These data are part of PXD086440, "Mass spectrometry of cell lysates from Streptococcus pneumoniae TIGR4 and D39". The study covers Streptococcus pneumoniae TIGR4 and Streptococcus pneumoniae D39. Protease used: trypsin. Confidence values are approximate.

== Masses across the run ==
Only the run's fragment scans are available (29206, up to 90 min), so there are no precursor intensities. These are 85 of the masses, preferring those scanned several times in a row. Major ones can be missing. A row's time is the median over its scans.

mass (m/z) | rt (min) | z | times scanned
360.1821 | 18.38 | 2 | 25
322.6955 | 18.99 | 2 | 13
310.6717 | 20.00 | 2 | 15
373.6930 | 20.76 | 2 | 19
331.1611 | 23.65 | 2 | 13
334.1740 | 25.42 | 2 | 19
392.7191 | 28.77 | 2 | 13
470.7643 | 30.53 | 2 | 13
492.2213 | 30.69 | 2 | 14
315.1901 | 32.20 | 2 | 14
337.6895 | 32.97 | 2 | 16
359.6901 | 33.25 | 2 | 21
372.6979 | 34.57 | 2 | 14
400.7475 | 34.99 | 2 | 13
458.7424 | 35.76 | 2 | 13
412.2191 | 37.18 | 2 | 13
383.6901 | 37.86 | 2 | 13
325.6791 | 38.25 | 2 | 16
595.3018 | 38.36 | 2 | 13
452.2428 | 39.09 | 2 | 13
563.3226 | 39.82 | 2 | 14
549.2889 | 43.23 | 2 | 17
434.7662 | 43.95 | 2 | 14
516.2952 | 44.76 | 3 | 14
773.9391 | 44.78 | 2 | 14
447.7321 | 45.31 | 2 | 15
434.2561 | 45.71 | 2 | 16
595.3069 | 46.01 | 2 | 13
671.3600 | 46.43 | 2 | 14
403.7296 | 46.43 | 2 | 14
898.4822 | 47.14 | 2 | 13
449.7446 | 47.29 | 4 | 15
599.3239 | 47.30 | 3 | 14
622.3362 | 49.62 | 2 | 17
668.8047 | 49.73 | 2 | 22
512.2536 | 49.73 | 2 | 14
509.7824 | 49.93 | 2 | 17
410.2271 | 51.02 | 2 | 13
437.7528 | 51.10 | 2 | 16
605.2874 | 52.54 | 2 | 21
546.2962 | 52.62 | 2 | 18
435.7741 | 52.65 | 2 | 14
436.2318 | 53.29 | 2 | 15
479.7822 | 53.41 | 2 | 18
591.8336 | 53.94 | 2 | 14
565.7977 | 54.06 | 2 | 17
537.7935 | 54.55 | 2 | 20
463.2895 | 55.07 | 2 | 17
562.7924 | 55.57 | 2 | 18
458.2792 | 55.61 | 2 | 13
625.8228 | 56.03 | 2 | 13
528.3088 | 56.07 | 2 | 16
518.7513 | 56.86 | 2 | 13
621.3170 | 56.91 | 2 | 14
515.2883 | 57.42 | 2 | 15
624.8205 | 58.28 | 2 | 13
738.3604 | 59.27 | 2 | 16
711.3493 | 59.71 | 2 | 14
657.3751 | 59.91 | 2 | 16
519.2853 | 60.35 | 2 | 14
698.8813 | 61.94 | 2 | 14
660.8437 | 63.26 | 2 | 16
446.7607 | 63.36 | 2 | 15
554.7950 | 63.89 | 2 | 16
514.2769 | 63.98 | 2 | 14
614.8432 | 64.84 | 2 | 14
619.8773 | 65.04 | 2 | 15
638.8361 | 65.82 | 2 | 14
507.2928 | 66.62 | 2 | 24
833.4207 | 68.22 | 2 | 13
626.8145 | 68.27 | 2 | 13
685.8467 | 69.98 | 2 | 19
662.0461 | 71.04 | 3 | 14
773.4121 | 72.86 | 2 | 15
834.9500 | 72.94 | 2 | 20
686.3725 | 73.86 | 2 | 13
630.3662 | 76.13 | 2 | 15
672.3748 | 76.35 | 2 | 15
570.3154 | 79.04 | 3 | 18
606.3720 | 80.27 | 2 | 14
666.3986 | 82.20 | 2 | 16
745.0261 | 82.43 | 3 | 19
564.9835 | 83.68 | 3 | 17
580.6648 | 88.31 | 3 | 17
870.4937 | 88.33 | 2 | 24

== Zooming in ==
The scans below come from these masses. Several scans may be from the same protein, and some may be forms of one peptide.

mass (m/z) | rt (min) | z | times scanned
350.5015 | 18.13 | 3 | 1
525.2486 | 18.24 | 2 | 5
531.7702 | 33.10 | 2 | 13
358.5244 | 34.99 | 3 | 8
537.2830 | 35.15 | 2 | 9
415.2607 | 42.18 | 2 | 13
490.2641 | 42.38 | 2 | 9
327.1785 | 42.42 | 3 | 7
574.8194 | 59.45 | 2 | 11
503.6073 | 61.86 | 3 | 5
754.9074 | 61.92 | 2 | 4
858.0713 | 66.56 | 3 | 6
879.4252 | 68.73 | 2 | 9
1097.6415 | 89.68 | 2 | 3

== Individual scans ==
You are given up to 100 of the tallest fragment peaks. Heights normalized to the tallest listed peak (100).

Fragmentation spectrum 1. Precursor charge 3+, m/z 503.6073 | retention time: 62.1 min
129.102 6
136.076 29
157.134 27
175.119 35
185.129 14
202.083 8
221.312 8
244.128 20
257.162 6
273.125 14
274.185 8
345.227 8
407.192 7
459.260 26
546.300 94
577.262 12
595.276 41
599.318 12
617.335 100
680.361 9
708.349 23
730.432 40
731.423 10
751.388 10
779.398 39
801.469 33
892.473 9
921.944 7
Peak assignments: 175.119 y1 +R; 274.185 y2 +V; 345.227 y3 +A; 459.260 y4 +N; 546.300 y5 +S; 617.335 y6 +A; 730.432 y7 +L; 801.469 y8 +A; 244.128 b2 +KD; 595.276 b5 +TSY; 708.349 b6 +I; 779.398 b7 +A; 892.473 b8 +L; 257.162 y2-NH3; 599.318 y6-H2O; 577.262 b5-H2O; 680.361 a6; 157.134 internal-IA-CO; 185.129 internal-IA; 202.083 internal-SN; 136.076 imm(Y)
Best match: KDTSYIALASNAVR
Match probability: 99%

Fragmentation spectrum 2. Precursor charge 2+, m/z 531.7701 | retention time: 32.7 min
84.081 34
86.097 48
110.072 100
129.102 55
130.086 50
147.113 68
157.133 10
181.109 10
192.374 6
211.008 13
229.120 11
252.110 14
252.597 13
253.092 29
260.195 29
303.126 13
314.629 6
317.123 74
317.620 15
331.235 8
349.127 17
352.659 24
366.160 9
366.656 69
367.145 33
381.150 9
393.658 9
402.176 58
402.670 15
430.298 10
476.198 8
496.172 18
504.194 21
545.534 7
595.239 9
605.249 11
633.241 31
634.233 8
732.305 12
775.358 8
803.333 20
Peak assignments: 147.113 y1 +K; 260.195 y2 +I; 331.235 y3 +A; 430.298 y4 +V; 253.092 b2 +HD; 504.194 b4 +NH; 252.597 b4++; 633.241 b5 +E; 317.123 b5++; 732.305 b6 +V; 366.656 b6++; 803.333 b7 +A; 402.176 b7++; 129.102 y1-H2O; 130.086 y1-NH3; 349.127 b3-H2O; 393.658 b7-NH3++; 476.198 a4; 229.120 internal-EV; 252.110 internal-NH; 381.150 internal-NHE; 84.081 imm(K-NH3); 86.097 imm(L/I); 110.072 imm(H)
Best match: HDNHEVAIK
Match probability: 99%

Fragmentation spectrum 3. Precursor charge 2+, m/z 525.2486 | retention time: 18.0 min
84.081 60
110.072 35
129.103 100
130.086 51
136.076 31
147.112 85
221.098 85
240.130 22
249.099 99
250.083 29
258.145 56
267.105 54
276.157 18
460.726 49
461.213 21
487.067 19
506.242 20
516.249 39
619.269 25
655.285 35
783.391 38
Peak assignments: 147.112 y1 +K; 276.157 y2 +E; 655.285 y5 +ESY; 783.391 y6 +K; 460.726 y7++ +H; 267.105 b2 +EH; 129.103 y1-H2O; 130.086 y1-NH3; 258.145 y2-H2O; 249.099 b2-H2O; 506.242 b4-H2O; 516.249 p-H2O++; 84.081 imm(K-NH3); 110.072 imm(H); 136.076 imm(Y)
Best match: EHKESYEK
Match probability: 99%

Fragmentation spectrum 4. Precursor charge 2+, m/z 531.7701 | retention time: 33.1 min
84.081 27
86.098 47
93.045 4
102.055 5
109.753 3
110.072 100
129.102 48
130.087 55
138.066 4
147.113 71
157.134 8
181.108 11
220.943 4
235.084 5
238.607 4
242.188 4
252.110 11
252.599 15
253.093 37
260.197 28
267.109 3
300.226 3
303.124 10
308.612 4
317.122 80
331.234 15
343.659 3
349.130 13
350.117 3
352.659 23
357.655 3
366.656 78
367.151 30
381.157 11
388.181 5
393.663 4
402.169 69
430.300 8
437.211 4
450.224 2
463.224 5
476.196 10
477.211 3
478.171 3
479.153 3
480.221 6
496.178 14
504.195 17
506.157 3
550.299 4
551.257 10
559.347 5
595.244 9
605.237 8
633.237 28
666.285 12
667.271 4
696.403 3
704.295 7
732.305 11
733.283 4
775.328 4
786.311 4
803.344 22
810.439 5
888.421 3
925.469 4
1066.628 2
Same precursor as scan 2 and at about the same time. Shared peaks include that scan's b5++, b6, b6++, b7, y1, y2, y3 and y4.
Peak assignments: 147.113 y1 +K; 260.197 y2 +I; 331.234 y3 +A; 430.300 y4 +V; 559.347 y5 +E; 696.403 y6 +H; 810.439 y7 +N; 925.469 y8 +D; 253.093 b2 +HD; 504.195 b4 +NH; 252.599 b4++; 633.237 b5 +E; 317.122 b5++; 732.305 b6 +V; 366.656 b6++; 803.344 b7 +A; 129.102 y1-H2O; 130.087 y1-NH3; 242.188 y2-H2O; 235.084 b2-H2O; 308.612 b5-NH3++; 357.655 b6-H2O++; 786.311 b7-NH3; 393.663 b7-NH3++; 476.196 a4; 252.110 internal-NH; 267.109 internal-HE; 437.211 internal-HEVA; 480.221 internal-NHEV; 496.178 internal-DNHE; 84.081 imm(K-NH3); 86.098 imm(L/I); 102.055 imm(E); 110.072 imm(H)
Best match: HDNHEVAIK
Match probability: 99%

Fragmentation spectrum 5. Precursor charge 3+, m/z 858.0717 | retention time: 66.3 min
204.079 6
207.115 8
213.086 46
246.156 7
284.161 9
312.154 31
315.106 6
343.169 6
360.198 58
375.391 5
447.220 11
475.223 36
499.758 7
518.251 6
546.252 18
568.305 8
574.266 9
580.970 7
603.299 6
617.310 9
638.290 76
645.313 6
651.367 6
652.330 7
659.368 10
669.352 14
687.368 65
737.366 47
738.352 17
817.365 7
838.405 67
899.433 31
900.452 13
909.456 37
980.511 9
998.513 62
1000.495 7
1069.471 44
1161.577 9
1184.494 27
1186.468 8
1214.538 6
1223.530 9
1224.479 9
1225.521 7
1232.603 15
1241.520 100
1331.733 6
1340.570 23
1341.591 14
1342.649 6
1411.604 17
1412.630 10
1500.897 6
Peak assignments: 246.156 y2 +AR; 360.198 y3 +N; 475.223 y4 +D; 638.290 y5 +Y; 737.366 y6 +V; 838.405 y7 +T; 909.456 y8 +A; 1069.471 y9 +C[+57.0215]; 1184.494 y10 +D; 1241.520 y11 +G; 1340.570 y12 +V; 1411.604 y13 +A; 687.368 b6; 899.433 b8 +PD; 998.513 b9 +V; 499.758 b9++; 1161.577 b10 +Y; 1232.603 b11 +A; 343.169 y3-NH3; 1223.530 y11-H2O; 1224.479 y11-NH3; 669.352 b6-H2O; 980.511 b9-H2O; 659.368 a6; 213.086 internal-PD; 312.154 internal-PDV; 546.252 internal-PDVYA
Best match: KQETSIPDVYAVGDC[+57.0215]ATVYDNAR
Match probability: 99%

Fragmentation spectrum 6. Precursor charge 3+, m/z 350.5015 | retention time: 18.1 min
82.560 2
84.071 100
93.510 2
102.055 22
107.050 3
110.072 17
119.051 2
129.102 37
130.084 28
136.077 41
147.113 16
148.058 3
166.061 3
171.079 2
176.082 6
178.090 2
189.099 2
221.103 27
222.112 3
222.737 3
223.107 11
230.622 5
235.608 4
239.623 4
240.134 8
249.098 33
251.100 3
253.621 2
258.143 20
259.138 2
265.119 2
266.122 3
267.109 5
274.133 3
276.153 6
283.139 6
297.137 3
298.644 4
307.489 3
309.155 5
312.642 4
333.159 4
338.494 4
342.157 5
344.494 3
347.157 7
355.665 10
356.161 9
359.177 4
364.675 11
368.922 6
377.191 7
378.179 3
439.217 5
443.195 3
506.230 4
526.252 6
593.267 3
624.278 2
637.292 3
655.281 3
Same neutral mass as scan 3, at another charge and at about the same time. The peaks in common include that scan's b2, y1, y2 and y5.
Peak assignments: 147.113 y1 +K; 276.153 y2 +E; 439.217 y3 +Y; 526.252 y4 +S; 655.281 y5 +E; 307.489 y7+++ +HK; 267.109 b2 +EH; 129.102 y1-H2O; 130.084 y1-NH3; 258.143 y2-H2O; 637.292 y5-H2O; 249.098 b2-H2O; 377.191 b3-H2O; 378.179 b3-NH3; 189.099 b3-H2O++; 506.230 b4-H2O; 253.621 b4-H2O++; 593.267 b5-H2O; 297.137 b5-H2O++; 443.195 b7-H2O++; 102.055 a1; 344.494 p-H2O+++; 223.107 internal-SY-CO; 251.100 internal-SY; 110.072 imm(H); 136.077 imm(Y)
Best match: EHKESYEK
Match probability: 99%

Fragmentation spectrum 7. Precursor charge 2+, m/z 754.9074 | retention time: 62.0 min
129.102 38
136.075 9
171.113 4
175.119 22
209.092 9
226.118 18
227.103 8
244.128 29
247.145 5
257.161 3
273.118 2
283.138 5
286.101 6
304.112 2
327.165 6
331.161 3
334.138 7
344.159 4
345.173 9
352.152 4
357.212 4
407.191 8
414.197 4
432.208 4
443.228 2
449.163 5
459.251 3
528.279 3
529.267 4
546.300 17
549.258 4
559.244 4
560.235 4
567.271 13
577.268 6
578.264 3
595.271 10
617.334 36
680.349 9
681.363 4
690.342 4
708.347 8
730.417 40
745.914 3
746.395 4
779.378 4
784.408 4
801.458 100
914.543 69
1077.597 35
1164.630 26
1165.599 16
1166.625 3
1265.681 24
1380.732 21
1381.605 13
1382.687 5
The same neutral mass as scan 1, in a different charge state and at about the same time. Shared peaks include scan 1's b2, b5, b6, y1, y5, y6, y7 and y8.
Peak assignments: 175.119 y1 +R; 546.300 y5; 617.334 y6 +A; 730.417 y7 +L; 801.458 y8 +A; 914.543 y9 +I; 1077.597 y10 +Y; 1164.630 y11 +S; 1265.681 y12 +T; 1380.732 y13 +D; 244.128 b2 +KD; 345.173 b3 +T; 432.208 b4 +S; 595.271 b5 +Y; 708.347 b6 +I; 779.378 b7 +A; 257.161 y2-NH3; 528.279 y5-H2O; 529.267 y5-NH3; 226.118 b2-H2O; 227.103 b2-NH3; 327.165 b3-H2O; 414.197 b4-H2O; 577.268 b5-H2O; 690.342 b6-H2O; 745.914 p-H2O++; 746.395 p-NH3++; 171.113 internal-AV; 273.118 internal-ASN; 286.101 internal-DTS-H2O; 304.112 internal-DTS; 334.138 internal-TSY-H2O; 352.152 internal-TSY; 136.075 imm(Y)
Best match: KDTSYIALASNAVR
Match probability: 99%

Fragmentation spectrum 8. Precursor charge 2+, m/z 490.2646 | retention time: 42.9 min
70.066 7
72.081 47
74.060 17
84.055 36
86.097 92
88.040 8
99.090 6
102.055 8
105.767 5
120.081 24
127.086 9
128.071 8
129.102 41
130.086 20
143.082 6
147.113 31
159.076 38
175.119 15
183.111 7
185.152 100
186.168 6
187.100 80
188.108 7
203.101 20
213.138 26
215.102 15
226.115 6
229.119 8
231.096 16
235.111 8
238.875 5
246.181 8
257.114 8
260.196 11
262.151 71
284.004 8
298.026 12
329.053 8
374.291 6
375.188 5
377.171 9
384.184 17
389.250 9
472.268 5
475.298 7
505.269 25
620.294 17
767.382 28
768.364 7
Peak assignments: 175.119 y1 +R; 262.151 y2 +S; 377.171 y3 +D; 505.269 y4 +K; 620.294 y5 +D; 767.382 y6 +F; 384.184 y6++; 375.188 y6-H2O++; 72.081 imm(V); 86.097 imm(L/I); 88.040 imm(D); 120.081 imm(F)
Best match: IVFDKDSR
Match probability: 99%

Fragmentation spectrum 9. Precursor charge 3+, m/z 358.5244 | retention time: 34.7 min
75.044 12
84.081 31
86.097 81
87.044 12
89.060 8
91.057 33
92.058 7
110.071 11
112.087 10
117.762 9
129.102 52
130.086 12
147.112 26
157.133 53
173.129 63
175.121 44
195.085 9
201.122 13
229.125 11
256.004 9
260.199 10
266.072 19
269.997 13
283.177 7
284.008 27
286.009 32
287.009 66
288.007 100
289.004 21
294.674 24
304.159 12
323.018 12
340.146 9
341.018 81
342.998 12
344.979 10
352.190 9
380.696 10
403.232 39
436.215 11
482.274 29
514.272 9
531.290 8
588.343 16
Peak assignments: 175.121 y1 +R; 304.159 y2 +E; 403.232 y3 +V; 588.343 y5 +GK; 294.674 y5++; 352.190 y6++ +D; 380.696 y7++ +G; 436.215 y8-H2O++; 157.133 a2; 84.081 imm(K-NH3); 86.097 imm(L/I); 112.087 imm(R-NH3)
Best match: AIEGDGKVER
Match probability: 99%

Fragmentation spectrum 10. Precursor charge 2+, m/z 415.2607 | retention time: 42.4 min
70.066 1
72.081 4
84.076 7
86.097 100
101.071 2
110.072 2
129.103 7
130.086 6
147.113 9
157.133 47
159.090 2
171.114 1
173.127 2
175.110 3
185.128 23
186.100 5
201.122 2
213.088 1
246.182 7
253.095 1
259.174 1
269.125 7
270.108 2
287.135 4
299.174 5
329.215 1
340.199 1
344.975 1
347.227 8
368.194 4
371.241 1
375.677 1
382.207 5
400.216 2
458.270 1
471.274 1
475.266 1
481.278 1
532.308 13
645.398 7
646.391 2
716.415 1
Peak assignments: 147.113 y1 +K; 246.182 y2 +V; 347.227 y3 +T; 532.308 y5 +GQ; 645.398 y6 +L; 185.128 b2 +LA; 129.103 y1-H2O; 130.086 y1-NH3; 329.215 y3-H2O; 157.133 a2; 171.114 internal-LG; 173.127 internal-TV-CO; 201.122 internal-TV; 269.125 internal-GQT-H2O; 287.135 internal-GQT; 299.174 internal-LGQ; 400.216 internal-LGQT; 72.081 imm(V); 86.097 imm(L/I); 101.071 imm(Q)
Best match: LALGQTVK
Match probability: 99%

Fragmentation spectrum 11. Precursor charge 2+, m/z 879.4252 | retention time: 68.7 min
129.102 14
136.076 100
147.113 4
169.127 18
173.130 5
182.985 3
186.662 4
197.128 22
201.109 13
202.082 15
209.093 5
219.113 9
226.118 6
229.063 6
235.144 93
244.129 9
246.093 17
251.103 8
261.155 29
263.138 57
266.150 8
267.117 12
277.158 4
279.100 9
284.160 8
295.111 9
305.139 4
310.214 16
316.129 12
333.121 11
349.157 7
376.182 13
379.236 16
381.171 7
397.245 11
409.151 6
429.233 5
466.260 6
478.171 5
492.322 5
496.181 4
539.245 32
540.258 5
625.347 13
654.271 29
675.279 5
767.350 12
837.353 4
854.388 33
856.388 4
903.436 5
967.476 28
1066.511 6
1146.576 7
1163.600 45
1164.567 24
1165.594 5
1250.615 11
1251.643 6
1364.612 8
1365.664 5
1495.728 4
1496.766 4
Peak assignments: 147.113 y1 +K; 261.155 y2 +N; 376.182 y3 +D; 539.245 y4 +Y; 654.271 y5 +D; 767.350 y6 +I; 854.388 y7 +S; 967.476 y8 +L; 1163.600 y10 +PV; 1250.615 y11 +S; 1495.728 y13 +MN; 263.138 b2 +VY; 129.102 y1-H2O; 244.129 y2-NH3; 837.353 y7-NH3; 1146.576 y10-NH3; 675.279 b6-NH3; 235.144 a2; 197.128 internal-PV; 202.082 internal-NS; 246.093 internal-MN; 266.150 internal-SPV-H2O; 267.117 internal-YM-CO; 284.160 internal-SPV; 295.111 internal-YM; 310.214 internal-PVL; 333.121 internal-MNS; 397.245 internal-SPVL; 409.151 internal-YMN; 429.233 internal-LSID; 136.076 imm(Y)
Best match: VYMNSPVLSIDYDNK
Match probability: 99%

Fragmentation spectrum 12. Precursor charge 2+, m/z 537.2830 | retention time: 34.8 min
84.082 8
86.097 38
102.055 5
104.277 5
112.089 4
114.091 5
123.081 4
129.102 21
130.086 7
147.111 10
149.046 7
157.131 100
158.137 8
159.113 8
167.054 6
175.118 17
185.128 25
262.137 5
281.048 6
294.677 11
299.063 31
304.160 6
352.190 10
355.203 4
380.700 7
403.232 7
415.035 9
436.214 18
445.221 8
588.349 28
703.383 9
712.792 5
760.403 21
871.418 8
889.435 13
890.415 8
Same neutral mass as scan 9, in a different charge state and at about the same time. Recurring here: that scan's y1, y2, y3, y5, y5++, y6++ and y7++.
Peak assignments: 175.118 y1 +R; 304.160 y2 +E; 403.232 y3 +V; 588.349 y5 +GK; 294.677 y5++; 352.190 y6++ +D; 760.403 y7 +G; 380.700 y7++; 889.435 y8 +E; 445.221 y8++; 185.128 b2 +AI; 871.418 y8-H2O; 436.214 y8-H2O++; 157.131 a2; 84.082 imm(K-NH3); 86.097 imm(L/I); 102.055 imm(E)
Best match: AIEGDGKVER
Match probability: 99%

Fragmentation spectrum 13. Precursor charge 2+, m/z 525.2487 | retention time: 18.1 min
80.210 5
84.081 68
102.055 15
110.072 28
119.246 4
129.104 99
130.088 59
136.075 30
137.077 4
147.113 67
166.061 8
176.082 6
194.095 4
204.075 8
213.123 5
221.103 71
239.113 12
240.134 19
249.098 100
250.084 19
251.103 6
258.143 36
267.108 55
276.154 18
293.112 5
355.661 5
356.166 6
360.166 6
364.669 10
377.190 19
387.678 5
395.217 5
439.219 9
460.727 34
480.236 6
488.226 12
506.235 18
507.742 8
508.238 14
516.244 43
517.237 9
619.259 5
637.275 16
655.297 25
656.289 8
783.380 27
The same neutral mass as scan 6, at another charge and at about the same time. The peaks in common include scan 6's b2, y1, y2, y3 and y5.
Peak assignments: 147.113 y1 +K; 276.154 y2 +E; 439.219 y3 +Y; 655.297 y5 +ES; 783.380 y6 +K; 460.727 y7++ +H; 267.108 b2 +EH; 387.678 b6++; 129.104 y1-H2O; 130.088 y1-NH3; 258.143 y2-H2O; 508.238 y4-H2O; 637.275 y5-H2O; 249.098 b2-H2O; 377.190 b3-H2O; 506.235 b4-H2O; 102.055 a1; 239.113 a2; 516.244 p-H2O++; 251.103 internal-SY; 293.112 internal-YE; 84.081 imm(K-NH3); 110.072 imm(H); 136.075 imm(Y); 137.077 imm(Y) isotope
Best match: EHKESYEK
Match probability: 99%

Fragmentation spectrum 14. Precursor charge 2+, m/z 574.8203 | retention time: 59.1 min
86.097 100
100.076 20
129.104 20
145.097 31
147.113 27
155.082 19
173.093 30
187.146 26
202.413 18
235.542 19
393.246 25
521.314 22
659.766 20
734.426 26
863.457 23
Peak assignments: 147.113 y1 +K; 393.246 y3 +FV; 521.314 y4 +Q; 734.426 y6 +NV; 863.457 y7 +E; 173.093 b2 +AT; 129.104 y1-H2O; 155.082 b2-H2O; 145.097 a2; 86.097 imm(L/I)
Best match: ATLENVQFVK
Match probability: 99%

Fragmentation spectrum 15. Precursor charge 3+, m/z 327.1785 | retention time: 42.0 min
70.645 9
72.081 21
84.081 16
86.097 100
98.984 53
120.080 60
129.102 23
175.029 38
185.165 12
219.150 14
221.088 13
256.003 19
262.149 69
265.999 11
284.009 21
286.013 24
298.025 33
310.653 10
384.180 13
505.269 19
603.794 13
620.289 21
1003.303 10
The same neutral mass as scan 8, in a different charge state. Recurring here: scan 8's y2, y4 and y5.
Peak assignments: 262.149 y2 +SR; 505.269 y4 +KD; 620.289 y5 +D; 310.653 y5++; 185.165 a2; 72.081 imm(V); 84.081 imm(K-NH3); 86.097 imm(L/I); 120.080 imm(F)
Best match: IVFDKDSR
Match probability: 90%

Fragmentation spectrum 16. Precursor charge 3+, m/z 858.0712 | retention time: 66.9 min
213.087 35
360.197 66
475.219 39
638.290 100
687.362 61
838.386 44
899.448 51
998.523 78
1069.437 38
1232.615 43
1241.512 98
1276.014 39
Same precursor as scan 5. Shared peaks include that scan's b6, b8, b9, b11, y3, y4, y5 and y11.
Peak assignments: 360.197 y3 +NAR; 475.219 y4 +D; 638.290 y5 +Y; 1241.512 y11; 687.362 b6; 899.448 b8 +PD; 998.523 b9 +V; 1232.615 b11 +YA; 213.087 internal-PD
Best match: KQETSIPDVYAVGDC[+57.0215]ATVYDNAR
Match probability: 90%

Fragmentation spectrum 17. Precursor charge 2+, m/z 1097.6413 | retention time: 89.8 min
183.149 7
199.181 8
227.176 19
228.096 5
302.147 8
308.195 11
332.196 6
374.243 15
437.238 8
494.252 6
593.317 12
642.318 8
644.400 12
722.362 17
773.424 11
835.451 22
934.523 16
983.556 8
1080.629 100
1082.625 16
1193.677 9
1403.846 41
Peak assignments: 644.400 y6; 1080.629 y10; 1403.846 y13 +PIL; 227.176 b2 +LI; 374.243 b3 +F; 773.424 b8-H2O; 983.556 b10-H2O; 1193.677 b12-H2O; 199.181 a2; 308.195 internal-LPP; 332.196 internal-IFA; 437.238 internal-PPIE
Best match: LIFATGSTPILPPIEGVEIVK
Match probability: 90%

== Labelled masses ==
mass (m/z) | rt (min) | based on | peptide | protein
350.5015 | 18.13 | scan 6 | EHKESYEK | nox
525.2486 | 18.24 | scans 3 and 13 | EHKESYEK | nox
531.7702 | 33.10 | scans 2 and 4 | HDNHEVAIK | nox
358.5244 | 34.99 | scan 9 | AIEGDGKVER | nox
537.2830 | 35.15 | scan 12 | AIEGDGKVER | nox
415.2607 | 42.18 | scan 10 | LALGQTVK | nox
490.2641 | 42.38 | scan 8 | IVFDKDSR | nox
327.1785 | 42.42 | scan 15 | IVFDKDSR | nox
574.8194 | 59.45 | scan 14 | ATLENVQFVK | nox
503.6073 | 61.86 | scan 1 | KDTSYIALASNAVR | nox
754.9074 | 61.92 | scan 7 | KDTSYIALASNAVR | nox
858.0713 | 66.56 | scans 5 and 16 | KQETSIPDVYAVGDC[+57.0215]ATVYDNAR | nox
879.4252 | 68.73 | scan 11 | VYMNSPVLSIDYDNK | nox
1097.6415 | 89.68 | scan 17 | LIFATGSTPILPPIEGVEIVK | nox

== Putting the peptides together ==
- Scans 1, 2, 3, 4, 5, 6, 7, 8, 9, 10, 11, 12, 13, 14, 15, 16 and 17: 10 peptides of NADH oxidase (nox, A0A0H2UQZ4). These scans cover residues 75-89, 99-127, 134-143, 221-238, 281-317 and 382-398 of its 459 residues.